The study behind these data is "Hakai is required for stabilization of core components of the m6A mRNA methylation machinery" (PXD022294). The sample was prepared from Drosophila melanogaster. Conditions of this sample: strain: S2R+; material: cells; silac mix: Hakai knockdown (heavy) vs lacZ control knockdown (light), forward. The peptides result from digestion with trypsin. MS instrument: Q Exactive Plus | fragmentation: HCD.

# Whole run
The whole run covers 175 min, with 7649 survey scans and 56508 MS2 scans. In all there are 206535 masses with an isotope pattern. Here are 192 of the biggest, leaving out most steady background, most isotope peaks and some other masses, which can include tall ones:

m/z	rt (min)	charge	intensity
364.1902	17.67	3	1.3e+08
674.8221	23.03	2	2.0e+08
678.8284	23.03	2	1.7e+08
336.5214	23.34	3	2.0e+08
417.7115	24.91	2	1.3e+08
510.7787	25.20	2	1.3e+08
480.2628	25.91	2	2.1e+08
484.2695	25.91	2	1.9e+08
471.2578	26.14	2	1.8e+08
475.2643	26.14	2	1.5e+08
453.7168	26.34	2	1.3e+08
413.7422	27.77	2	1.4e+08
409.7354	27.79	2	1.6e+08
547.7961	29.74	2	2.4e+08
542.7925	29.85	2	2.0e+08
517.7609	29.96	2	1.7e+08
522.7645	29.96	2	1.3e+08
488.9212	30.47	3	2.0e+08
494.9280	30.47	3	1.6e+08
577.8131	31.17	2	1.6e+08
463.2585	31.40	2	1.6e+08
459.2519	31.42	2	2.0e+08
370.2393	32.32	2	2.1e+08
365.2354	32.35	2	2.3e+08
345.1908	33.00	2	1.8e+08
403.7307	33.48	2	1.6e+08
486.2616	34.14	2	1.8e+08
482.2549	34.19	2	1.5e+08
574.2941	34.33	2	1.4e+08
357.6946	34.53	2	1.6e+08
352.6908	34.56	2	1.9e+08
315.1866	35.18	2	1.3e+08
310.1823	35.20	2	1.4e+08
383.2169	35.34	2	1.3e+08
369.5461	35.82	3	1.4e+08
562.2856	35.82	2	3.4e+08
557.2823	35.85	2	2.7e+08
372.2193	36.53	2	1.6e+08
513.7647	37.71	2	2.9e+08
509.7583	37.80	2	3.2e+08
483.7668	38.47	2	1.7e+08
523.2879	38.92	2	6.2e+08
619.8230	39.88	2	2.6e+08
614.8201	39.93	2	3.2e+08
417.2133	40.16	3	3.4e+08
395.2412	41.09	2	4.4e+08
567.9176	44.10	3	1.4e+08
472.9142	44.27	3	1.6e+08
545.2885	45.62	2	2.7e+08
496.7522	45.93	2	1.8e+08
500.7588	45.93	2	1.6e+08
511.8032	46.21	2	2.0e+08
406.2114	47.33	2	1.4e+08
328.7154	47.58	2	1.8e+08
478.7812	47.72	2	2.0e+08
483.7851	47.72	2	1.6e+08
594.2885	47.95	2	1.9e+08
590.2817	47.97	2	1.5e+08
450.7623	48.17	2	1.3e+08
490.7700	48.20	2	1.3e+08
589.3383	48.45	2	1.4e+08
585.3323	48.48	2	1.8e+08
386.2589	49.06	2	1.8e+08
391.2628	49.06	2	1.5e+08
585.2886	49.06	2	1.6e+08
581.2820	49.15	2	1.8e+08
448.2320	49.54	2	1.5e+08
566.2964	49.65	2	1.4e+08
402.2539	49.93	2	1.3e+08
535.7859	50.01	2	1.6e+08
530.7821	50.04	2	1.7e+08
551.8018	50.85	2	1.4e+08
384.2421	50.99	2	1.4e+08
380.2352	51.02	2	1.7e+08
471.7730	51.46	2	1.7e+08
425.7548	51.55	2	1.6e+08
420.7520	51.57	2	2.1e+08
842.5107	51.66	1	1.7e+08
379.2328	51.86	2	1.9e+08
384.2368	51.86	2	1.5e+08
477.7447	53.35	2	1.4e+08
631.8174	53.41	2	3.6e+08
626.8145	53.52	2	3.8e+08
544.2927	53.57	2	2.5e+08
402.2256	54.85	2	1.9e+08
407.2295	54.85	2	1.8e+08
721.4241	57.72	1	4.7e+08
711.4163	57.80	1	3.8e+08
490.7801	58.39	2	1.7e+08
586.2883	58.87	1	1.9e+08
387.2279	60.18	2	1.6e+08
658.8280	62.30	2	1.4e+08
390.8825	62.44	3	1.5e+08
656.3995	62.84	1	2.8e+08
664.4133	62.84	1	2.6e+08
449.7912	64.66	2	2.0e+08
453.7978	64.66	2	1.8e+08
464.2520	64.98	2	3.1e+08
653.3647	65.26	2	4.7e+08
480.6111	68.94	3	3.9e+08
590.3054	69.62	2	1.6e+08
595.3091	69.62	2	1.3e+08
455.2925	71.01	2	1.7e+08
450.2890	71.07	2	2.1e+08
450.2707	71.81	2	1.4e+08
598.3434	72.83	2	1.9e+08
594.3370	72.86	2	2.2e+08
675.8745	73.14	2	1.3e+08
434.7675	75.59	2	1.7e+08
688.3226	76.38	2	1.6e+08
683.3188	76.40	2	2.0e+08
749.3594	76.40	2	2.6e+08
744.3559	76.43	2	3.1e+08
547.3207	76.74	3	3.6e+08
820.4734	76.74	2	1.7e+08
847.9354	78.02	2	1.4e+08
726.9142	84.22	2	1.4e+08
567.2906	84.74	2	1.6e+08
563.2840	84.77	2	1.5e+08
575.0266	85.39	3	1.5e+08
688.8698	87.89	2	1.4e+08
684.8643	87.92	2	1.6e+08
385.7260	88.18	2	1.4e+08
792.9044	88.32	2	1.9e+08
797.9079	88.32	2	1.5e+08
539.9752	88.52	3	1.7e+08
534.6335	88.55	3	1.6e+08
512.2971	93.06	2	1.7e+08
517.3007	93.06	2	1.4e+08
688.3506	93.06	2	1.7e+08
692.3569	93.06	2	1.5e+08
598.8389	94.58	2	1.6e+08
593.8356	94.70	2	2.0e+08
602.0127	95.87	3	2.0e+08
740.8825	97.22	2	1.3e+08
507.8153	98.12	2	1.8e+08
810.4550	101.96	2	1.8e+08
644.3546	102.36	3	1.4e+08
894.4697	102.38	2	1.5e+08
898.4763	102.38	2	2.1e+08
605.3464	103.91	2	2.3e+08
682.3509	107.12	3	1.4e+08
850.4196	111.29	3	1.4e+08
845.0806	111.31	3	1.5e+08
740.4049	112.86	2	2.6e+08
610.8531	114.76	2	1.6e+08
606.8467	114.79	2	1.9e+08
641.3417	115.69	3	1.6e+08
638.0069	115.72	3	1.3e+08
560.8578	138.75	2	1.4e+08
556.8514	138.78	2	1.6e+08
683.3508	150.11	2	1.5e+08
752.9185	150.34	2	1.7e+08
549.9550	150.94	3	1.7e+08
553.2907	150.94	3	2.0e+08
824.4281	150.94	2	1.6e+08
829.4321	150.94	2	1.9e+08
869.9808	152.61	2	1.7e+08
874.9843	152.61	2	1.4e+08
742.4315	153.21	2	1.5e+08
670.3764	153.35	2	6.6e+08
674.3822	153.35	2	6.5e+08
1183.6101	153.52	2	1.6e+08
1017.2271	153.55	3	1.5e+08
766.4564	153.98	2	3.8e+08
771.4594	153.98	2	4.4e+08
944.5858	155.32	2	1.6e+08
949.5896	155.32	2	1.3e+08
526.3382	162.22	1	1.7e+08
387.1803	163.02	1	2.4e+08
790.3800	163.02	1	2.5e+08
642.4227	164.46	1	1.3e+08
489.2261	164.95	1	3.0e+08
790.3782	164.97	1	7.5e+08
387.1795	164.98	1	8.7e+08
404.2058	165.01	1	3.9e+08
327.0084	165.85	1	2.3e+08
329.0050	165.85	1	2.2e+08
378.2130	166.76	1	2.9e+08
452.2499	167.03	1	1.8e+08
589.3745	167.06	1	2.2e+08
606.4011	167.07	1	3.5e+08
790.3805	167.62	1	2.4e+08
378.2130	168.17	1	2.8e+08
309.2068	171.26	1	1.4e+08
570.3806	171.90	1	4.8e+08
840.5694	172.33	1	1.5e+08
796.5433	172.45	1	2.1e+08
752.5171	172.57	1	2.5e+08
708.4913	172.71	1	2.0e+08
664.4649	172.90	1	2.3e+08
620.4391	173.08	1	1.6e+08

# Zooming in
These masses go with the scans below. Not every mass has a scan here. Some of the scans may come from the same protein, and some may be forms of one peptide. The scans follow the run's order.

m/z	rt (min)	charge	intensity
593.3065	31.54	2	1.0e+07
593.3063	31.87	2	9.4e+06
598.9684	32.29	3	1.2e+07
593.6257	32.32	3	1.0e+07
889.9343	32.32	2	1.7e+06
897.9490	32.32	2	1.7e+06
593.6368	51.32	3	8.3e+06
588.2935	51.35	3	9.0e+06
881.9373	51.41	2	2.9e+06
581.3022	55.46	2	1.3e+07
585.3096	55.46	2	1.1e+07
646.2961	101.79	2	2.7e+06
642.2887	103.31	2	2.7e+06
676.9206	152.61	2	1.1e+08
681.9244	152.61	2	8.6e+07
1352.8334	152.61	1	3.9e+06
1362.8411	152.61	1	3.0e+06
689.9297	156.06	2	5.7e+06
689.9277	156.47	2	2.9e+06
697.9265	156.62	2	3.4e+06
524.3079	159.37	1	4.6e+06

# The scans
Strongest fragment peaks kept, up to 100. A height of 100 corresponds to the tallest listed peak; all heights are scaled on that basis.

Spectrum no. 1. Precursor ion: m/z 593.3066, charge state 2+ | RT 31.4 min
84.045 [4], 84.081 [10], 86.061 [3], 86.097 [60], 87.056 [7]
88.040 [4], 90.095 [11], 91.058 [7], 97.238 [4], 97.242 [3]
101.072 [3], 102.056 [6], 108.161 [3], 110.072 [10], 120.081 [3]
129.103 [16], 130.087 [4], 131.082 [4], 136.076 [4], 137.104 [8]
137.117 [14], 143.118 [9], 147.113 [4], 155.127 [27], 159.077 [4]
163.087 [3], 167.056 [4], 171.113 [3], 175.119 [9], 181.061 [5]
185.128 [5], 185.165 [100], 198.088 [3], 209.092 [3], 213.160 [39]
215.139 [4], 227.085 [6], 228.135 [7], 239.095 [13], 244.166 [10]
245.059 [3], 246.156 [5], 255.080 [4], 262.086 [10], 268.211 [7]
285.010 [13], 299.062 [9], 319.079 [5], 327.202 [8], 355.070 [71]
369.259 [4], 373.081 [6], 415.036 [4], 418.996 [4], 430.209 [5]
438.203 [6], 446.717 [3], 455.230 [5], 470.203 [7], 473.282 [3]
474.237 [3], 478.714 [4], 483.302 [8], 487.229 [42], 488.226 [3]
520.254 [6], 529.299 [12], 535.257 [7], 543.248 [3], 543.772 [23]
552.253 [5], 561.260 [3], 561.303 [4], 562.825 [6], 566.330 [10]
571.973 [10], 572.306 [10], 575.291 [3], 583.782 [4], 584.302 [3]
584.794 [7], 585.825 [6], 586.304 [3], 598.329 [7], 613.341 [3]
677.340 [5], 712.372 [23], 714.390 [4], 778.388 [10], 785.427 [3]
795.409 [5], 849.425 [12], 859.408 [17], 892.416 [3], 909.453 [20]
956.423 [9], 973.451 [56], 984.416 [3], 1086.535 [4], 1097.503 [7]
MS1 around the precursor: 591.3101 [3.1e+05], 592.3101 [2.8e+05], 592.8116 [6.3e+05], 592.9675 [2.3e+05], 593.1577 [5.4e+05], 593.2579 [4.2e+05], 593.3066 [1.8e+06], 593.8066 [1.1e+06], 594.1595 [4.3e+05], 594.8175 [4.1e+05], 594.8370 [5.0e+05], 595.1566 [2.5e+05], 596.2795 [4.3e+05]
Peptide: VLNM(+15.99)NDNTLK(+8.01) - 99%
Protein: Ran GTPase-activating protein (RanGAP, Q9VIW3)
Assignments: 86.097 immonium L/I; 87.056 immonium N; 88.040 immonium D; 137.117 y1-H2O; 155.127 y1; 185.165 a2; 213.160 b2; 215.139 int TL; 228.135 int LN; 262.086 int NM(+15.99); 268.211 y2; 327.202 b3; 369.259 y3; 430.209 y7++; 455.230 y8-CH4SO++; 474.237 b4; 478.714 y8-NH3++; 483.302 y4; 487.229 y8++; 535.257 y9-NH3++; 543.772 y9++; 561.303 parent-CH4SO++; 584.302 parent-H2O++; 584.794 parent-NH3++; 598.329 y5; 712.372 y6; 795.409 y7-CH4SO; 859.408 y7; 909.453 y8-CH4SO; 956.423 y8-NH3; 973.451 y8; 1086.535 y9

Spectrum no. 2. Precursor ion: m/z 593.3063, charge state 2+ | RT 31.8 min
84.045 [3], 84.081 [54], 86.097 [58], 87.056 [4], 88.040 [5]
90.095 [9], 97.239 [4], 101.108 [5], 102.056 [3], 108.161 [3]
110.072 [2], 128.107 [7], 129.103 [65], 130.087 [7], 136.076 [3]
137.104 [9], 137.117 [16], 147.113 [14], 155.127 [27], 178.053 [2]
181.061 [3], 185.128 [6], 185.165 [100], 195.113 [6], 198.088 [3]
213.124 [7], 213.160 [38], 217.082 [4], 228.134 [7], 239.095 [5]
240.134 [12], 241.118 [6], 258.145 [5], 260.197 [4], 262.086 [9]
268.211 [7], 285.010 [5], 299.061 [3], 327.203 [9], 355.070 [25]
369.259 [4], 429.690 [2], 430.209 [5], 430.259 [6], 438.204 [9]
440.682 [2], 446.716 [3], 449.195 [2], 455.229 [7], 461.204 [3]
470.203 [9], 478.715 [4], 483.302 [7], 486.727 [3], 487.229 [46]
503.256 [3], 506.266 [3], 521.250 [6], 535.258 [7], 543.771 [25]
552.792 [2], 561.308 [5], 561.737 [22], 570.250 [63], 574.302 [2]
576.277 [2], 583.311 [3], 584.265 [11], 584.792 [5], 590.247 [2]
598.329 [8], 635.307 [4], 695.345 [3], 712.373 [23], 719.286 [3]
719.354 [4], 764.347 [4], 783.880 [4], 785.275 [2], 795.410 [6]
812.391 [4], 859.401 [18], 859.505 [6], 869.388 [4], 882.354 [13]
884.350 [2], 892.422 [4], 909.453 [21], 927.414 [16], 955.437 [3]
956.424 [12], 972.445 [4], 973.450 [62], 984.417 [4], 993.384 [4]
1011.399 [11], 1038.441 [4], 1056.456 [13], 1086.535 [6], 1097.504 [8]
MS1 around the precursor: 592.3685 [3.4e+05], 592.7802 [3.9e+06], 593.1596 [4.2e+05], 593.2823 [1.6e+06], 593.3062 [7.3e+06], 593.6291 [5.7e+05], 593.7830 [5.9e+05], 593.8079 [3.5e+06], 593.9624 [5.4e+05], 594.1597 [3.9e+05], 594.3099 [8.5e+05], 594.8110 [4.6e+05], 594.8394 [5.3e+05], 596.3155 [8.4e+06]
Same precursor as scan 1 and at about the same time. The peaks in common include scan 1's y5, y6, y7, y7++, y8, y8++, y9 and y9++.
Peptide: VLNM(+15.99)NDNTLK(+8.01) - 99%
Protein: Ran GTPase-activating protein (RanGAP, Q9VIW3)
Assignments: 86.097 immonium L/I; 87.056 immonium N; 88.040 immonium D; 137.117 y1-H2O; 155.127 y1; 185.165 a2; 213.160 b2; 228.134 int LN; 262.086 int NM(+15.99); 268.211 y2; 327.203 b3; 369.259 y3; 430.209 y7++; 455.229 y8-CH4SO++; 478.715 y8-NH3++; 483.302 y4; 487.229 y8++; 535.258 y9-NH3++; 543.771 y9++; 561.308 parent-CH4SO++; 584.792 parent-NH3++; 598.329 y5; 695.345 y6-NH3; 712.373 y6; 795.410 y7-CH4SO; 859.401 y7; 909.453 y8-CH4SO; 955.437 y8-H2O; 956.424 y8-NH3; 973.450 y8; 1086.535 y9

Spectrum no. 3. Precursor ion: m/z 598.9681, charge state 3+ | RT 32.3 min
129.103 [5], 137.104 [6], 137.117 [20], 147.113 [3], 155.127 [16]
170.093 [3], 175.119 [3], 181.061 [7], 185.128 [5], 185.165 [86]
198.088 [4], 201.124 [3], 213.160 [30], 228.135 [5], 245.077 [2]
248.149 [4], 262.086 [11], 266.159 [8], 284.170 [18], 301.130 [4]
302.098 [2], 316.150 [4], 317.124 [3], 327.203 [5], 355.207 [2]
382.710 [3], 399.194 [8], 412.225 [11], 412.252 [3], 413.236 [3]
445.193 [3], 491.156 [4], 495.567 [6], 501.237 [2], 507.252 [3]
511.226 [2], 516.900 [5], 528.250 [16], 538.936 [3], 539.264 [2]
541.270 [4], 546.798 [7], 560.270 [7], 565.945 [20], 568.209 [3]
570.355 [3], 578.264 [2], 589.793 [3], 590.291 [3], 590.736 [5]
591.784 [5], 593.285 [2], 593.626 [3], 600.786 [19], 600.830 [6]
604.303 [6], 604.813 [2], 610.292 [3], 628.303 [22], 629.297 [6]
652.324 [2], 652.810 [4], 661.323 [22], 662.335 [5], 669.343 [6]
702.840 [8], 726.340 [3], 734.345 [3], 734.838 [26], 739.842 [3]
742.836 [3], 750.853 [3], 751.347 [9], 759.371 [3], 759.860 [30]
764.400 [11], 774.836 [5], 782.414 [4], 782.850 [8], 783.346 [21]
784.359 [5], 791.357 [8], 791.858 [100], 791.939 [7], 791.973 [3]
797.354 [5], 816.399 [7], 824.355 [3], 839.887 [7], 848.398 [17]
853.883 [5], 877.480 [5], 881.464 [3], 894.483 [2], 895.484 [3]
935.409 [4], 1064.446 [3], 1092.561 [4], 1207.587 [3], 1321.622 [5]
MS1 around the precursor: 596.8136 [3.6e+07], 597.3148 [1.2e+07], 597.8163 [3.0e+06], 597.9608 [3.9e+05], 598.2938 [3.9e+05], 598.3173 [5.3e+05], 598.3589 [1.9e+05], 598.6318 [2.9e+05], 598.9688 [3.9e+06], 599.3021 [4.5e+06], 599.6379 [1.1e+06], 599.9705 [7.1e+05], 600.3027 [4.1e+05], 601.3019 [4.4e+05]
Compared with scan 1, this peptide measures about 609.28 Da heavier. Shared peaks include that scan's b2, b3 and y1. Moved by the same mass, divided by the ion's charge: that scan's y2 to 877.480 (y8 here), y7++ to 734.838 (y13++ here), y8++ to 791.858 (y14++ here), y9++ to 848.398 (y15++ here).
Peptide: VLNM(+15.99)NDNTLK(+8.01)SEGAEK(+8.01) - 99%
Protein: Ran GTPase-activating protein (RanGAP, Q9VIW3)
Assignments: 137.117 y1-H2O; 155.127 y1; 185.165 a2; 213.160 b2; 228.135 int LN; 262.086 int NM(+15.99); 266.159 y2-H2O; 284.170 y2; 327.203 b3; 355.207 y3; 382.710 y7++; 412.225 y4; 491.156 int NM(+15.99)ND; 528.250 y14+++; 541.270 y5; 546.798 y10++; 565.945 y15+++; 593.285 parent-NH3+++; 604.303 y11++; 610.292 y6-H2O; 628.303 y6; 652.324 y12-H2O++; 652.810 y12-NH3++; 661.323 y12++; 726.340 y13-NH3++; 734.838 y13++; 764.400 y7; 782.850 y14-H2O++; 783.346 y14-NH3++; 791.858 y14++; 839.887 y15-NH3++; 848.398 y15++; 877.480 y8

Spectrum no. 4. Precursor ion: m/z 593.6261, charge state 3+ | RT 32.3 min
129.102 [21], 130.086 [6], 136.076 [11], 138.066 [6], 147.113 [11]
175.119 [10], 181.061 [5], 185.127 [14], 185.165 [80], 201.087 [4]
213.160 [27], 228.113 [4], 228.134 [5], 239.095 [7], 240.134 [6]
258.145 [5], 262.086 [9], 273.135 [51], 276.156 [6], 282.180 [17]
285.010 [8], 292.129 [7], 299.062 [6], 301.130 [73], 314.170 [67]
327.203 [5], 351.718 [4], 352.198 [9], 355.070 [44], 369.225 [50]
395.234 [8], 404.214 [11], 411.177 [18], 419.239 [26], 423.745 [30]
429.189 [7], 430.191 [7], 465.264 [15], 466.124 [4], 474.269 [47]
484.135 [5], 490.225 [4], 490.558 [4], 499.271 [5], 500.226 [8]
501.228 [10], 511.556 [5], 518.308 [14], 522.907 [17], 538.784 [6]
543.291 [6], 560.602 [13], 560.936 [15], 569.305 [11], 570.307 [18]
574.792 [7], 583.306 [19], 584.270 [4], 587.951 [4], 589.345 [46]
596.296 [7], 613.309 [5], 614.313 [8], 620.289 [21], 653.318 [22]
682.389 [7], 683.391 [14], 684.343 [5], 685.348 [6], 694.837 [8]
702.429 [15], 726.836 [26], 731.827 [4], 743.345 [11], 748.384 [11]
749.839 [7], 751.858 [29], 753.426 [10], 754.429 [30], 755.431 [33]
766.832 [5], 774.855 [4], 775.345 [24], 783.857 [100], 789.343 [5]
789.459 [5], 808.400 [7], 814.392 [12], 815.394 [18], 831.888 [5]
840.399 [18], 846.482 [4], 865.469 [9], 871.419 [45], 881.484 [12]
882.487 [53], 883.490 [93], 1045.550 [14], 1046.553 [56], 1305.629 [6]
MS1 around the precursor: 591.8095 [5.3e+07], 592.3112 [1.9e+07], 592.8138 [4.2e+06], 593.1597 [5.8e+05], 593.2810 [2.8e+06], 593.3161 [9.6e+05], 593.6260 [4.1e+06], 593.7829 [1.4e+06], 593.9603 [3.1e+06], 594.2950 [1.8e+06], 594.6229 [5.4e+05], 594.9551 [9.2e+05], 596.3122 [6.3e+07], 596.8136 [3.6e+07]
Compared with scan 3, the neutral mass is about 16.03 Da lighter. The peaks in common include that scan's b2 and b3. Moved by the same mass, divided by the ion's charge: that scan's y7 to 748.384, y10++ to 538.784, y11++ to 596.296, y12++ to 653.318, y13++ to 726.836.
Peptide: VLNM(+15.99)NDNTLKSEGAEK - 99%
Protein: Ran GTPase-activating protein (RanGAP, Q9VIW3)
Assignments: 129.102 y1-H2O; 130.086 y1-NH3; 147.113 y1; 185.165 a2; 213.160 b2; 258.145 y2-H2O; 276.156 y2; 327.203 b3; 404.214 y4; 522.907 y14+++; 538.784 y10++; 560.602 y15+++; 560.936 y15+++ isotope; 587.951 parent-NH3+++; 596.296 y11++; 620.289 y6; 653.318 y12++; 694.837 y13-CH4SO++; 726.836 y13++; 748.384 y7; 751.858 y14-CH4SO++; 774.855 y14-H2O++; 775.345 y14-NH3++; 783.857 y14++; 808.400 y15-CH4SO++; 831.888 y15-NH3++; 840.399 y15++; 1305.629 y12

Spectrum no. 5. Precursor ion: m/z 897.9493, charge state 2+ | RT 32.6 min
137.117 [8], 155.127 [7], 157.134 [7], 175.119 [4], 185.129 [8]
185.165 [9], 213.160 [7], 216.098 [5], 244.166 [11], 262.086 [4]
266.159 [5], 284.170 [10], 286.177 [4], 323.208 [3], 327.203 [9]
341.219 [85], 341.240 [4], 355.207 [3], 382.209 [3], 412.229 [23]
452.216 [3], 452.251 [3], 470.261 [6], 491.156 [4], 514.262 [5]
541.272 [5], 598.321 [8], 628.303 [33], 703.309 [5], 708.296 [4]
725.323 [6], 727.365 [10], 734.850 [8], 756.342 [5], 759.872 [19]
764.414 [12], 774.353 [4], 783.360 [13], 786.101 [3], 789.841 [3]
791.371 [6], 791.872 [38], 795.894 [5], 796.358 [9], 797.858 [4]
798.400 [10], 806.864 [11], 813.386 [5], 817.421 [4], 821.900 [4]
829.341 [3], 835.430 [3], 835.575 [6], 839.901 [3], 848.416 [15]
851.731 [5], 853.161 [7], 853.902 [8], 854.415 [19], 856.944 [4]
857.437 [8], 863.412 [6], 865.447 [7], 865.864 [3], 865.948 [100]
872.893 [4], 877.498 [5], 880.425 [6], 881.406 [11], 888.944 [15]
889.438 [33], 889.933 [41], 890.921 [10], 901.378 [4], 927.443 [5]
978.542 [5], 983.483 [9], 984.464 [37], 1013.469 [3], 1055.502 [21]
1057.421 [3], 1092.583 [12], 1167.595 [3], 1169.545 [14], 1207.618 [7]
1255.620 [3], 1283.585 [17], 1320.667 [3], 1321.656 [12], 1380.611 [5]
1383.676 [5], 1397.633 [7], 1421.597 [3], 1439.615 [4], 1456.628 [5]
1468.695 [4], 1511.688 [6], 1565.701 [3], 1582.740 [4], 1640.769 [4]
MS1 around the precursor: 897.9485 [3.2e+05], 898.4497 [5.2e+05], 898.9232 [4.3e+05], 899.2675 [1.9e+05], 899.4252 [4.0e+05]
The same neutral mass as scan 3, in a different charge state and at about the same time. The peaks in common include scan 3's y4, y5, y6, y7, y8, y13++, y14++ and y15++.
Peptide: VLNM(+15.99)NDNTLK(+8.01)SEGAEK(+8.01) - 99%
Protein: Ran GTPase-activating protein (RanGAP, Q9VIW3)
Assignments: 137.117 y1-H2O; 155.127 y1; 185.165 a2; 213.160 b2; 266.159 y2-H2O; 284.170 y2; 327.203 b3; 355.207 y3; 412.229 y4; 491.156 int NM(+15.99)ND; 541.272 y5; 628.303 y6; 703.309 b6; 734.850 y13++; 759.872 y14-CH4SO++; 764.414 y7; 783.360 y14-NH3++; 791.872 y14++; 839.901 y15-NH3++; 848.416 y15++; 865.948 parent-CH4SO++; 877.498 y8; 888.944 parent-H2O++; 889.438 parent-NH3++; 889.933 parent-NH3++ isotope; 901.378 b8-NH3; 978.542 y9; 1013.469 b9-H2O; 1092.583 y10; 1167.595 b10; 1207.618 y11; 1321.656 y12; 1383.676 b12; 1468.695 y13; 1565.701 y14-NH3; 1582.740 y14; 1640.769 b15

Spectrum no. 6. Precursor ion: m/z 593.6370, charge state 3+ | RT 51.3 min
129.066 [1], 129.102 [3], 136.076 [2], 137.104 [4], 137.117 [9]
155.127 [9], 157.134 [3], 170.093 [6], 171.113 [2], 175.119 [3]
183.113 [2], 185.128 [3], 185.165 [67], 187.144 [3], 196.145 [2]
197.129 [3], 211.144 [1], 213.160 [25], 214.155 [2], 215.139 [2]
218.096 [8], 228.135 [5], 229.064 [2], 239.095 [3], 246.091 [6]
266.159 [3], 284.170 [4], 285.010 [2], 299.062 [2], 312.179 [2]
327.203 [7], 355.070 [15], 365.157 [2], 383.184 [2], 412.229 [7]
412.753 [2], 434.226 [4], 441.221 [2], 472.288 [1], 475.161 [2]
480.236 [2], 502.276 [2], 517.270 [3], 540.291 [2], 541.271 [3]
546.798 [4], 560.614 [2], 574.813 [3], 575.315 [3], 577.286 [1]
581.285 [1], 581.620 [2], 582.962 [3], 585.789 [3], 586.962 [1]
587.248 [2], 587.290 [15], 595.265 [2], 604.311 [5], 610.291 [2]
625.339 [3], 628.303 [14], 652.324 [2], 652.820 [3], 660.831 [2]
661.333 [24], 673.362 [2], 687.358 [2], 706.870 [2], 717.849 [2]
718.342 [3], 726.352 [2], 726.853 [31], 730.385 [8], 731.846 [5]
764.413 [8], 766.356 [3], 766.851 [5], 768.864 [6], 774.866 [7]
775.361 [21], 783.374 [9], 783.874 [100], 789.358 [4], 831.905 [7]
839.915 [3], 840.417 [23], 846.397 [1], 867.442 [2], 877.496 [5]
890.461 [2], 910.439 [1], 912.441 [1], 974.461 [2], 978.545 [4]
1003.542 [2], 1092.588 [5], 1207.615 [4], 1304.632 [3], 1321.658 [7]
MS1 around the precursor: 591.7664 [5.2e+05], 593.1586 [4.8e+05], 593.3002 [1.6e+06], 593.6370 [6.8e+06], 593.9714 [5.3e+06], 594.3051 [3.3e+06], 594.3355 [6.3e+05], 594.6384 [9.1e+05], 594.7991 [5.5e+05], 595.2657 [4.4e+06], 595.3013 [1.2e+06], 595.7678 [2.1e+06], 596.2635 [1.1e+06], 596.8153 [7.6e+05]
Compared with scan 3, the neutral mass is about 15.99 Da lighter. The peaks in common include scan 3's y4, y5, y6, y7, y8, y10++, y11++ and y12++. Moved by the same mass, divided by the ion's charge: scan 3's y13++ to 726.853, y14++ to 783.874, y15++ to 840.417, y15+++ to 560.614.
Peptide: VLNMNDNTLK(+8.01)SEGAEK(+8.01) - 99%
Protein: Ran GTPase-activating protein (RanGAP, Q9VIW3)
Assignments: 129.066 int GA; 137.117 y1-H2O; 155.127 y1; 185.165 a2; 187.144 int TL-CO; 197.129 int TL-H2O; 213.160 b2; 215.139 int TL; 218.096 int NM-CO; 228.135 int LN; 246.091 int NM; 266.159 y2-H2O; 284.170 y2; 327.203 b3; 412.229 y4; 441.221 b4-NH3; 475.161 int NMND; 541.271 y5; 546.798 y10++; 560.614 y15+++; 604.311 y11++; 610.291 y6-H2O; 628.303 y6; 652.324 y12-H2O++; 652.820 y12-NH3++; 661.333 y12++; 717.849 y13-H2O++; 718.342 y13-NH3++; 726.853 y13++; 764.413 y7; 774.866 y14-H2O++; 775.361 y14-NH3++; 783.874 y14++; 831.905 y15-NH3++; 840.417 y15++; 877.496 y8; 978.545 y9; 1092.588 y10; 1207.615 y11; 1304.632 y12-NH3; 1321.658 y12

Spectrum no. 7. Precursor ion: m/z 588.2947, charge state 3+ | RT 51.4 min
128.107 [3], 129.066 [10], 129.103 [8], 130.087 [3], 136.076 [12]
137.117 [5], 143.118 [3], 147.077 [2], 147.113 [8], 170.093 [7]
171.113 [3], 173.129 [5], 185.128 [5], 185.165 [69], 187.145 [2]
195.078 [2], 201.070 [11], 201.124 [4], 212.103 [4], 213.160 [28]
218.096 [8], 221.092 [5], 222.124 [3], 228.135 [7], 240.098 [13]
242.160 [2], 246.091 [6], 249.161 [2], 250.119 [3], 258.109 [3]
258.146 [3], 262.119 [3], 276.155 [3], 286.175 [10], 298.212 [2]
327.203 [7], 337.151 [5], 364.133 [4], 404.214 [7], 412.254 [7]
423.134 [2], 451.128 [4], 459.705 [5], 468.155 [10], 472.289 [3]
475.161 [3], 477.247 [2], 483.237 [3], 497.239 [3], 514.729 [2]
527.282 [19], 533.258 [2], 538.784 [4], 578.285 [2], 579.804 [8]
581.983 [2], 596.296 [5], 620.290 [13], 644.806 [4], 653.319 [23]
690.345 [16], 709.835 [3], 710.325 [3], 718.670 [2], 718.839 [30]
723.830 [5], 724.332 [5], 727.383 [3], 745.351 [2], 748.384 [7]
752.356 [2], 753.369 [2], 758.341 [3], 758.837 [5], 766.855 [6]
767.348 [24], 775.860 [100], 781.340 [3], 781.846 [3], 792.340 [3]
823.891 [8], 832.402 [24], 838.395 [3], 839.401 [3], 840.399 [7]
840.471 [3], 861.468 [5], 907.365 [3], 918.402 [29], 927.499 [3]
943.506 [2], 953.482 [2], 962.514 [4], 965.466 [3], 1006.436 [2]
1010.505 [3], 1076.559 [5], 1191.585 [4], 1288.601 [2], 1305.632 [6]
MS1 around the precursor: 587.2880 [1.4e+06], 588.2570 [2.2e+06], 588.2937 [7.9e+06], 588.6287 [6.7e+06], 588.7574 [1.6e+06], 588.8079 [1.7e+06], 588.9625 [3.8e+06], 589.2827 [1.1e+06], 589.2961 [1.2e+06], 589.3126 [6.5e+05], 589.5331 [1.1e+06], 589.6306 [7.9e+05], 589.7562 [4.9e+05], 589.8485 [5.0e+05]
Against scan 4, the neutral mass is about 15.99 Da lighter. Recurring here: scan 4's y2, y4, y6, y7, y10++, y11++, y12 and y12++. Moved by the same mass, divided by the ion's charge: scan 4's y13++ to 718.839, y14++ to 775.860, y15++ to 832.402.
Peptide: VLNMNDNTLKSEGAEK - 99%
Protein: Ran GTPase-activating protein (RanGAP, Q9VIW3)
Assignments: 129.066 int GA; 129.103 y1-H2O; 130.087 y1-NH3; 147.113 y1; 185.165 a2; 213.160 b2; 218.096 int NM-CO; 228.135 int LN; 240.098 int EGA-H2O; 246.091 int NM; 258.109 int EGA; 258.146 y2-H2O; 276.155 y2; 327.203 b3; 404.214 y4; 475.161 int NMND; 533.258 y5; 538.784 y10++; 596.296 y11++; 620.290 y6; 644.806 y12-NH3++; 653.319 y12++; 709.835 y13-H2O++; 710.325 y13-NH3++; 718.839 y13++; 748.384 y7; 766.855 y14-H2O++; 767.348 y14-NH3++; 775.860 y14++; 823.891 y15-NH3++; 832.402 y15++; 861.468 y8; 962.514 y9; 1076.559 y10; 1191.585 y11; 1288.601 y12-NH3; 1305.632 y12

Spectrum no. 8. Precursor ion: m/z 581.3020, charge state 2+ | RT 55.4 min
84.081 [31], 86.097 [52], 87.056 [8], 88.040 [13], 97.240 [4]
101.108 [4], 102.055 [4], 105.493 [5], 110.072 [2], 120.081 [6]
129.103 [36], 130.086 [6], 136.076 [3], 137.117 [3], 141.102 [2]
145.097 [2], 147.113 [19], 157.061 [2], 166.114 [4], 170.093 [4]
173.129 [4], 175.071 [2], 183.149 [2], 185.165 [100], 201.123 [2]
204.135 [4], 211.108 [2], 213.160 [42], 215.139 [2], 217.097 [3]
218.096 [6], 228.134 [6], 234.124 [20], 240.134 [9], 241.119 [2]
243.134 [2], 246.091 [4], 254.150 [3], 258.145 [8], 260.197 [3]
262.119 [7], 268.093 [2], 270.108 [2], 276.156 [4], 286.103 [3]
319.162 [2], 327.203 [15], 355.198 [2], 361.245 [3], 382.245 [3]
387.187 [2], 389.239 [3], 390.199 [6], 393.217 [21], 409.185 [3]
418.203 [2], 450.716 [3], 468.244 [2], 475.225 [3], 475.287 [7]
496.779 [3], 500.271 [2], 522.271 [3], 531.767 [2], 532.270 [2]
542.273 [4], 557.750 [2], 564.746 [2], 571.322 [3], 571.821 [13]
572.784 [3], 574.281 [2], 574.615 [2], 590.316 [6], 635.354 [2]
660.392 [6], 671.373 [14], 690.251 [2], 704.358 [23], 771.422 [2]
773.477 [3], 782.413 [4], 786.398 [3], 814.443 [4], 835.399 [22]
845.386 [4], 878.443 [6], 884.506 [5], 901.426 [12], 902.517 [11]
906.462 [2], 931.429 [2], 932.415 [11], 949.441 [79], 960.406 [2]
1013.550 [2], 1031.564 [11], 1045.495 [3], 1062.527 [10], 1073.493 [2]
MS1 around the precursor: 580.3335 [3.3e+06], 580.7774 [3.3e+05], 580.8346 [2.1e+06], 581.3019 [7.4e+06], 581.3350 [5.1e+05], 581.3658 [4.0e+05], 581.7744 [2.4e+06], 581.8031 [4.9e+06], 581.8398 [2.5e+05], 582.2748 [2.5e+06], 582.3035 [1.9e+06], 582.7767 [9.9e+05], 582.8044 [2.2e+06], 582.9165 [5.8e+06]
Against scan 7, this peptide measures about 601.27 Da lighter. Recurring here: scan 7's b2, b3 and y1. Moved by the same mass: that scan's y8 to 260.197 (y2 here), y9 to 361.245 (y3 here), y10 to 475.287 (y4 here), y11 to 590.316 (y5 here), y12 to 704.358 (y6 here).
Peptide: VLNMNDNTLK - 99%
Protein: Ran GTPase-activating protein (RanGAP, Q9VIW3)
Assignments: 84.081 immonium K-NH3; 86.097 immonium L/I; 87.056 immonium N; 88.040 immonium D; 101.108 immonium K; 129.103 y1-H2O; 130.086 y1-NH3; 147.113 y1; 185.165 a2; 213.160 b2; 215.139 int TL; 218.096 int NM-CO; 228.134 int LN; 246.091 int NM; 260.197 y2; 327.203 b3; 361.245 y3; 418.203 y7++; 475.225 y8++; 475.287 y4; 531.767 y9++; 532.270 y9++ isotope; 572.784 parent-NH3++; 590.316 y5; 704.358 y6; 835.399 y7; 931.429 y8-H2O; 932.415 y8-NH3; 949.441 y8; 1045.495 y9-NH3; 1062.527 y9

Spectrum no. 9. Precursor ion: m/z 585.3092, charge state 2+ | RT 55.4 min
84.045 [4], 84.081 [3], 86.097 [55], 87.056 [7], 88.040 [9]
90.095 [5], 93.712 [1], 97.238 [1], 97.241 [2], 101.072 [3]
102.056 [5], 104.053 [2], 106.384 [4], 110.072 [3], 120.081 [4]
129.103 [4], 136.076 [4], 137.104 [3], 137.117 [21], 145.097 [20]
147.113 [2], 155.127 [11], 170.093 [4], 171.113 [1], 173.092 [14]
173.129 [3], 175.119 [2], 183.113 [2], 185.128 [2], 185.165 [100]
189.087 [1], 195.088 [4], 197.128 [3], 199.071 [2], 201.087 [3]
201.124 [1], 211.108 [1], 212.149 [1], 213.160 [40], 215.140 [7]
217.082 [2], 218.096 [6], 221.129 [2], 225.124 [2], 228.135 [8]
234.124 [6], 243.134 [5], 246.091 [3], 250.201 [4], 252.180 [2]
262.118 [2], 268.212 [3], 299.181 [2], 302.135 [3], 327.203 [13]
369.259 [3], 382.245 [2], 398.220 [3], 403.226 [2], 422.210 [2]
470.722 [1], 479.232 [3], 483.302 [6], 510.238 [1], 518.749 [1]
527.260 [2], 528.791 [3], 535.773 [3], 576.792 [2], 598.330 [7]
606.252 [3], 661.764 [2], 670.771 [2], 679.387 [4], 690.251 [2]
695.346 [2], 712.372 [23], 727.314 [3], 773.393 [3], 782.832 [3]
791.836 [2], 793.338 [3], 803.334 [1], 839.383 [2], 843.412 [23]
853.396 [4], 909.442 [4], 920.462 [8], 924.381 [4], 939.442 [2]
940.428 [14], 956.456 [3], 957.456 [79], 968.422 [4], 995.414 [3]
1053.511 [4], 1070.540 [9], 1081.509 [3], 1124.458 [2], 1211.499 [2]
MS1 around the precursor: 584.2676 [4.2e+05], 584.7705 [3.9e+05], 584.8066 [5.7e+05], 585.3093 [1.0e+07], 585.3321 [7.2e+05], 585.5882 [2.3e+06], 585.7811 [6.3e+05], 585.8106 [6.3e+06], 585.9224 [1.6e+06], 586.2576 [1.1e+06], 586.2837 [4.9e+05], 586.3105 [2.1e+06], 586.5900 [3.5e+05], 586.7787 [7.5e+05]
Against scan 8, the neutral mass is about 8.01 Da heavier. Recurring here: that scan's b2 and b3. Moved by the same mass: that scan's y1 to 155.127, y2 to 268.212, y3 to 369.259, y4 to 483.302, y5 to 598.330.
Peptide: VLNMNDNTLK(+8.01) - 99%
Protein: Ran GTPase-activating protein (RanGAP, Q9VIW3)
Assignments: 86.097 immonium L/I; 87.056 immonium N; 88.040 immonium D; 104.053 immonium M; 137.117 y1-H2O; 155.127 y1; 185.165 a2; 197.128 int TL-H2O; 213.160 b2; 215.140 int TL; 218.096 int NM-CO; 228.135 int LN; 246.091 int NM; 250.201 y2-H2O; 268.212 y2; 327.203 b3; 369.259 y3; 422.210 y7++; 470.722 y8-NH3++; 479.232 y8++; 483.302 y4; 527.260 y9-NH3++; 535.773 y9++; 576.792 parent-NH3++; 598.330 y5; 695.346 y6-NH3; 712.372 y6; 843.412 y7; 939.442 y8-H2O; 940.428 y8-NH3; 957.456 y8; 1053.511 y9-NH3; 1070.540 y9

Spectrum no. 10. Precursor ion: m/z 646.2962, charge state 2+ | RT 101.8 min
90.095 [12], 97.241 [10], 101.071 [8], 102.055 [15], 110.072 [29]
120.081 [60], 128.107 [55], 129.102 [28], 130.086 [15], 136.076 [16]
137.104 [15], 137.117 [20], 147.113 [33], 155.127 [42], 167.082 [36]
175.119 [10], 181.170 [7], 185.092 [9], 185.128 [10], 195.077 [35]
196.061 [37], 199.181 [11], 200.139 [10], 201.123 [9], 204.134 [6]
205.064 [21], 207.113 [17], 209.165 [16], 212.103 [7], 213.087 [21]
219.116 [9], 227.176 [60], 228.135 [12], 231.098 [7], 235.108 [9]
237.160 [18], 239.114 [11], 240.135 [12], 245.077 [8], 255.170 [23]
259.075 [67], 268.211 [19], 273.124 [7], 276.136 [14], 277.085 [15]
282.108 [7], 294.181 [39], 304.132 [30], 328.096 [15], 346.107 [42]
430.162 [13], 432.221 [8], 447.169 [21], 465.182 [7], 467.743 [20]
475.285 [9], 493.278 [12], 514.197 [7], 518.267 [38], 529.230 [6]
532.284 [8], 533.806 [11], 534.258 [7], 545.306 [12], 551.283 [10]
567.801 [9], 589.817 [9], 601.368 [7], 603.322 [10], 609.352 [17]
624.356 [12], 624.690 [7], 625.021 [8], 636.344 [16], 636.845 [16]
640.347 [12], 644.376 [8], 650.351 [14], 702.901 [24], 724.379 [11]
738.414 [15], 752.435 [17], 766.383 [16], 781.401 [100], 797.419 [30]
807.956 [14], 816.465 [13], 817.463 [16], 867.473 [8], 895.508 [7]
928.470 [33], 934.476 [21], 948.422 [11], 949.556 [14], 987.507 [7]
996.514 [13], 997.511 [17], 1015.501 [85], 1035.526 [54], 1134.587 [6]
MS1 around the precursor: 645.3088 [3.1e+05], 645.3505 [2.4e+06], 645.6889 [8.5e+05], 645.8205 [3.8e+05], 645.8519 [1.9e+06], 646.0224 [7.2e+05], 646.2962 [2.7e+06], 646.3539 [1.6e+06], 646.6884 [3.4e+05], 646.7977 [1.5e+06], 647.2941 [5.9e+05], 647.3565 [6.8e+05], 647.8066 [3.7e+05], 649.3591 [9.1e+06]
Peptide: EM(+15.99)SFGDC(+125.05)LIK(+8.01) - 99%
Protein: Ran GTPase-activating protein (RanGAP, Q9VIW3)
Assignments: 102.055 a1; 120.081 immonium F; 137.117 y1-H2O; 155.127 y1; 213.087 b2-CH4SO; 259.075 b2-H2O; 268.211 y2; 277.085 b2; 346.107 b3-H2O; 514.197 int GDC(+125.05)L; 609.352 y4; 724.379 y5; 781.401 y6; 928.470 y7; 1015.501 y8

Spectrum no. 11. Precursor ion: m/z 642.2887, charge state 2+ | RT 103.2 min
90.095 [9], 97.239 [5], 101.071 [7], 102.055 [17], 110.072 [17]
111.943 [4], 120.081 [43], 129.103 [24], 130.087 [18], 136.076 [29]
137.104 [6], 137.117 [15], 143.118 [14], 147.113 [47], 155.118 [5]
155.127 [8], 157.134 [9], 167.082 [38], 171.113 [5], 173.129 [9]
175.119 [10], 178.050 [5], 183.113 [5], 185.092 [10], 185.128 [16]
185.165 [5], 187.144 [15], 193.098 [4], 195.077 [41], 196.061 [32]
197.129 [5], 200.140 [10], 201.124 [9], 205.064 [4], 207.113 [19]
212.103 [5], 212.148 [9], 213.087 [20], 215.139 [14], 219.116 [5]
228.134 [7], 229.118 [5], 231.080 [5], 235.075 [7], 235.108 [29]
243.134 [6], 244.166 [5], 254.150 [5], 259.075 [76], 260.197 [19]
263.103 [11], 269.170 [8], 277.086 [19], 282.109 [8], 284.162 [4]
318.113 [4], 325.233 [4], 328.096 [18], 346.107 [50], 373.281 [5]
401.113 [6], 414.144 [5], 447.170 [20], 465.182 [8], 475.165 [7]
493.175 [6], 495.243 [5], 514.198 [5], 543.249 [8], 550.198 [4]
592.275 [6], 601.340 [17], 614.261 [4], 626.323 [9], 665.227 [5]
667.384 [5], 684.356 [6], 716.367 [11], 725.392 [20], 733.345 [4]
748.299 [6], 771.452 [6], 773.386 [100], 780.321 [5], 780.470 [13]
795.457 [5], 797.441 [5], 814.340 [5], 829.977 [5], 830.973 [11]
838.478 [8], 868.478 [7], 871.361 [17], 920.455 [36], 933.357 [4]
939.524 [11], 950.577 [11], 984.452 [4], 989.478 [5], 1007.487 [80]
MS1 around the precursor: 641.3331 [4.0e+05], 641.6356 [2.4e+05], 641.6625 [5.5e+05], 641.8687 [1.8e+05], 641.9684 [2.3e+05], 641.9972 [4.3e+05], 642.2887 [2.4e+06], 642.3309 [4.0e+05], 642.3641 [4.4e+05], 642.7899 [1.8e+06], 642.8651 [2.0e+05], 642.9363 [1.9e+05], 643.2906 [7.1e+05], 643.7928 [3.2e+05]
Compared with scan 10, the neutral mass is about 8.02 Da lighter. Shared peaks include that scan's b2. Moved by the same mass: that scan's y1 to 147.113, y2 to 260.197, y4 to 601.340, y5 to 716.367, y6 to 773.386.
Peptide: EM(+15.99)SFGDC(+125.05)LIK - 99%
Protein: Ran GTPase-activating protein (RanGAP, Q9VIW3)
Assignments: 102.055 a1; 120.081 immonium F; 129.103 y1-H2O; 130.087 y1-NH3; 147.113 y1; 207.113 int SF-CO; 213.087 b2-CH4SO; 235.075 int M(+15.99)S; 235.108 int SF; 259.075 b2-H2O; 260.197 y2; 277.086 b2; 346.107 b3-H2O; 373.281 y3; 401.113 int GDC(+125.05); 493.175 b4-H2O; 495.243 y8-H2O++; 514.198 int GDC(+125.05)L; 550.198 b5-H2O; 601.340 y4; 665.227 b6-H2O; 716.367 y5; 773.386 y6; 920.455 y7; 989.478 y8-H2O; 1007.487 y8

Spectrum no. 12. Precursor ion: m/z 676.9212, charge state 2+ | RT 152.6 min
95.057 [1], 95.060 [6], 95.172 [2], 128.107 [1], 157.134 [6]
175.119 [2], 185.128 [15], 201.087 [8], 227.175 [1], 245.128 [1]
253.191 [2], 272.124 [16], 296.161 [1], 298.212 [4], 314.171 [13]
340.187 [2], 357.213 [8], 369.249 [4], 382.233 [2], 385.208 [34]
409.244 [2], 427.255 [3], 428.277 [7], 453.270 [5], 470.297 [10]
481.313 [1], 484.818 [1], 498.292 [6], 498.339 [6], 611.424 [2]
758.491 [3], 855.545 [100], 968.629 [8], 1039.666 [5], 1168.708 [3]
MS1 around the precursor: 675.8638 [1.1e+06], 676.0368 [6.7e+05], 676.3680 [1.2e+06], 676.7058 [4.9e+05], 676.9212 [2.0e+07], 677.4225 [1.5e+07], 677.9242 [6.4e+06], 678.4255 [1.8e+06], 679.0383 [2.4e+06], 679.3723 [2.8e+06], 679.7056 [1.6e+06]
Peptide: IAEALPFLPLLR - 99%
Protein: Ran GTPase-activating protein (RanGAP, Q9VIW3)
Assignments: 157.134 a2; 175.119 y1; 185.128 b2; 201.087 int AE; 227.175 int LL; 245.128 int PF; 272.124 int AEA; 296.161 b3-H2O; 314.171 b3; 357.213 a4; 385.208 b4; 428.277 y7++; 470.297 a5; 481.313 y4-NH3; 484.818 y8++; 498.292 b5; 498.339 y4; 611.424 y5; 758.491 y6; 855.545 y7; 968.629 y8; 1039.666 y9; 1168.708 y10

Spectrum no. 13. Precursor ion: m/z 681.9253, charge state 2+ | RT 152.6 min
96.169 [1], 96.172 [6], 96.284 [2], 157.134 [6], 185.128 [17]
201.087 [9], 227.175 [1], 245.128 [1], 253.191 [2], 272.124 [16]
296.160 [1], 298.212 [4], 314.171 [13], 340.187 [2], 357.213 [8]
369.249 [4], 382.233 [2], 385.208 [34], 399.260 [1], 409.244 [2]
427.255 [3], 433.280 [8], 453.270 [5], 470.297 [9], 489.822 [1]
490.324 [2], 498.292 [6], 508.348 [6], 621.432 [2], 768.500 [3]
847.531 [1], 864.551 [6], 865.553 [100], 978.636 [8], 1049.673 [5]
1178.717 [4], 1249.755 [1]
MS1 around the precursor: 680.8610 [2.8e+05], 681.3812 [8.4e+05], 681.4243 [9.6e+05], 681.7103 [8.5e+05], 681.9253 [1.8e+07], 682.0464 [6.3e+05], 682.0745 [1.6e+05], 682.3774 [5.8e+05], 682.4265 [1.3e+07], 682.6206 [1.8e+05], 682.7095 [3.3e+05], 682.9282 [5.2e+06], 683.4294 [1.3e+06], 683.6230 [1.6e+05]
Compared with scan 12, the neutral mass is about 10.01 Da heavier. The peaks in common include that scan's b2, b3, b4 and b5. Moved by the same mass, divided by the ion's charge: scan 12's y4 to 508.348, y5 to 621.432, y6 to 768.500, y7 to 865.553, y7++ to 433.280.
Peptide: IAEALPFLPLLR(+10.01) - 99%
Protein: Ran GTPase-activating protein (RanGAP, Q9VIW3)
Assignments: 157.134 a2; 185.128 b2; 201.087 int AE; 227.175 int LL; 245.128 int PF; 272.124 int AEA; 296.160 b3-H2O; 298.212 y2; 314.171 b3; 357.213 a4; 385.208 b4; 433.280 y7++; 470.297 a5; 489.822 y8++; 498.292 b5; 508.348 y4; 621.432 y5; 768.500 y6; 865.553 y7; 978.636 y8; 1049.673 y9; 1178.717 b11; 1249.755 y11

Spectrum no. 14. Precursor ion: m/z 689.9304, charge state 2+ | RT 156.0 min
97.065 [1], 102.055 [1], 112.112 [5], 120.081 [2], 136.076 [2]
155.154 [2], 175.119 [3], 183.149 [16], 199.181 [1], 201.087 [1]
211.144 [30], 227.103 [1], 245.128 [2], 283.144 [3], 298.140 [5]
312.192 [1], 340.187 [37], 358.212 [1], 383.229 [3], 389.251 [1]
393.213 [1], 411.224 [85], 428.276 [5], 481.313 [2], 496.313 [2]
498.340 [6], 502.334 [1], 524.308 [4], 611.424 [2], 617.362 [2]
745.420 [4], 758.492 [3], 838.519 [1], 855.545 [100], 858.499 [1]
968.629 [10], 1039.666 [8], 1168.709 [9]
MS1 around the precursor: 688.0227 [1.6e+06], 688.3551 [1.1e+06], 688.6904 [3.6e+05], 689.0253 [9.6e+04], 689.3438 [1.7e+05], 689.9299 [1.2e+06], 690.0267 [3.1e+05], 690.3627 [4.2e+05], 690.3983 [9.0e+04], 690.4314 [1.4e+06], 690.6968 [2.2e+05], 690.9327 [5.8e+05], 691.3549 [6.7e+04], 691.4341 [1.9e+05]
Against scan 12, this peptide measures about 26.02 Da heavier. Shared peaks include that scan's y4, y5, y6, y7, y7++, y8, y9 and y10. Moved by the same mass: that scan's b2 to 211.144, b3 to 340.187, b4 to 411.224, b5 to 524.308.
Peptide: (+26.02)-IAEALPFLPLLR - 90%
Protein: Ran GTPase-activating protein (RanGAP, Q9VIW3)
Assignments: 102.055 immonium E; 112.112 a1; 120.081 immonium F; 175.119 y1; 183.149 a2; 201.087 int AE; 211.144 b2; 245.128 int PF; 312.192 a3; 340.187 b3; 358.212 int LPF; 383.229 a4; 393.213 b4-H2O; 411.224 b4; 428.276 y7++; 481.313 y4-NH3; 496.313 a5; 498.340 y4; 524.308 b5; 611.424 y5; 758.492 y6; 838.519 y7-NH3; 855.545 y7; 968.629 y8; 1039.666 y9; 1168.709 y10

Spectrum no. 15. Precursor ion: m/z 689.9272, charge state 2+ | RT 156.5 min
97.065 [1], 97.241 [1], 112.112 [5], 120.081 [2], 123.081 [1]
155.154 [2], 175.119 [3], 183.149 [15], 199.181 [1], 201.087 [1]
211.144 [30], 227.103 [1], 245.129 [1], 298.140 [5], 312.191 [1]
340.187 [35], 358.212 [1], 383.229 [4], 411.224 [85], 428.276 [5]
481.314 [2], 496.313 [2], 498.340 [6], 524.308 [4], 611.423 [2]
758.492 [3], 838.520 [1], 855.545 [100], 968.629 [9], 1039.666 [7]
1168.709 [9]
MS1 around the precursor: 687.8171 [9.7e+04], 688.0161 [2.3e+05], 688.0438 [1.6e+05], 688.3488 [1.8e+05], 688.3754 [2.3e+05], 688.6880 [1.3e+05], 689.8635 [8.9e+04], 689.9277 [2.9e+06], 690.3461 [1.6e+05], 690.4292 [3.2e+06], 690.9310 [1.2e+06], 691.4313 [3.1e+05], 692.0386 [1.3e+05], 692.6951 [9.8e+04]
Same precursor as scan 14 and at about the same time. Recurring here: scan 14's y4, y5, y6, y7, y7++, y8, y9 and y10.
Peptide: (+26.02)-IAEALPFLPLLR - 90%
Protein: Ran GTPase-activating protein (RanGAP, Q9VIW3)
Assignments: 112.112 a1; 120.081 immonium F; 175.119 y1; 183.149 a2; 201.087 int AE; 211.144 b2; 245.129 int PF; 312.191 a3; 340.187 b3; 358.212 int LPF; 383.229 a4; 411.224 b4; 428.276 y7++; 481.314 y4-NH3; 496.313 a5; 498.340 y4; 524.308 b5; 611.423 y5; 758.492 y6; 838.520 y7-NH3; 855.545 y7; 968.629 y8; 1039.666 y9; 1168.709 y10

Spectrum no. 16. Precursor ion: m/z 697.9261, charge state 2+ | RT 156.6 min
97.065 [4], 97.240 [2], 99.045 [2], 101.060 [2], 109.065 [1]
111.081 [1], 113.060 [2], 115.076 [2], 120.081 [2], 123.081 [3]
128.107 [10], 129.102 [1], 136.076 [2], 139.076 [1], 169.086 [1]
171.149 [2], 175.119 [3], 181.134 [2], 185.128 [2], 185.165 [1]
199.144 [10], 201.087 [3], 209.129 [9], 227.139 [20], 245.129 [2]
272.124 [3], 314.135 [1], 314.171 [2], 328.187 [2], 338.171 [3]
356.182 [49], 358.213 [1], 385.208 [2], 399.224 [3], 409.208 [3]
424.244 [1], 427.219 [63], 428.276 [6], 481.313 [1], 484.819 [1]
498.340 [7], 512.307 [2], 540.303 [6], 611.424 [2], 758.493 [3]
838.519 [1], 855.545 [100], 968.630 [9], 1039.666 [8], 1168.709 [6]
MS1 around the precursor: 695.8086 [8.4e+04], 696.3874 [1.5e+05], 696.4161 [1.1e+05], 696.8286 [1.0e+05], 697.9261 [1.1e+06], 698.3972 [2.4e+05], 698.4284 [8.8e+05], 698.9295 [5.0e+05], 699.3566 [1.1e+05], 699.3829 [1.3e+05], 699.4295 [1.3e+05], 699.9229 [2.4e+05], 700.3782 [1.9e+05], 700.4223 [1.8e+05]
Against scan 12, this peptide measures about 42.01 Da heavier. Shared peaks include that scan's y5, y6, y7, y7++, y8, y8++, y9 and y10. Moved by the same mass: that scan's b2 to 227.139, b3 to 356.182, b4 to 427.219, b5 to 540.303.
Peptide: (+42.01)-IAEALPFLPLLR - 85%
Protein: Ran GTPase-activating protein (RanGAP, Q9VIW3)
Assignments: 120.081 immonium F; 128.107 a1; 175.119 y1; 185.128 int AL; 199.144 a2; 201.087 int AE; 209.129 b2-H2O; 227.139 b2; 245.129 int PF; 272.124 int AEA; 314.171 int EAL; 328.187 a3; 338.171 b3-H2O; 356.182 b3; 358.213 int LPF; 385.208 int AEAL; 399.224 a4; 409.208 b4-H2O; 427.219 b4; 428.276 y7++; 481.313 y4-NH3; 484.819 y8++; 498.340 y4; 512.307 a5; 540.303 b5; 611.424 y5; 758.493 y6; 838.519 y7-NH3; 855.545 y7; 968.630 y8; 1039.666 y9; 1168.709 y10

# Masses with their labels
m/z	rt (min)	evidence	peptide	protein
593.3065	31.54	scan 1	VLNM(+15.99)NDNTLK(+8.01)	RanGAP
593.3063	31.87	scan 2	VLNM(+15.99)NDNTLK(+8.01)	RanGAP
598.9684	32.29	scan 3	VLNM(+15.99)NDNTLK(+8.01)SEGAEK(+8.01)	RanGAP
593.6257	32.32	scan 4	VLNM(+15.99)NDNTLKSEGAEK	RanGAP
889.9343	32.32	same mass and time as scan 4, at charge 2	VLNM(+15.99)NDNTLKSEGAEK	RanGAP
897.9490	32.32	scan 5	VLNM(+15.99)NDNTLK(+8.01)SEGAEK(+8.01)	RanGAP
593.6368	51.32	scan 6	VLNMNDNTLK(+8.01)SEGAEK(+8.01)	RanGAP
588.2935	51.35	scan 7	VLNMNDNTLKSEGAEK	RanGAP
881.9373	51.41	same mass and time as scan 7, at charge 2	VLNMNDNTLKSEGAEK	RanGAP
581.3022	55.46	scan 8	VLNMNDNTLK	RanGAP
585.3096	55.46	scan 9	VLNMNDNTLK(+8.01)	RanGAP
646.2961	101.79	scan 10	EM(+15.99)SFGDC(+125.05)LIK(+8.01)	RanGAP
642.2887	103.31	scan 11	EM(+15.99)SFGDC(+125.05)LIK	RanGAP
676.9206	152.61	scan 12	IAEALPFLPLLR	RanGAP
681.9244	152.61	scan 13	IAEALPFLPLLR(+10.01)	RanGAP
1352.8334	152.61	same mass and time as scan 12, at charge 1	IAEALPFLPLLR	RanGAP
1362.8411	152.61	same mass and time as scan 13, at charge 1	IAEALPFLPLLR(+10.01)	RanGAP
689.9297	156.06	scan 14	(+26.02)-IAEALPFLPLLR	RanGAP
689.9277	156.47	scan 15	(+26.02)-IAEALPFLPLLR	RanGAP
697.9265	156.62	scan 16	(+42.01)-IAEALPFLPLLR	RanGAP
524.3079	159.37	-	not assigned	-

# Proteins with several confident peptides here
- Scans 1, 2, 3, 4, 5, 6, 7, 8, 9, 10, 11, 12, 13, 14, 15 and 16: 4 peptides of Ran GTPase-activating protein (RanGAP, Q9VIW3). These scans cover residues 236-273 of its 596 residues.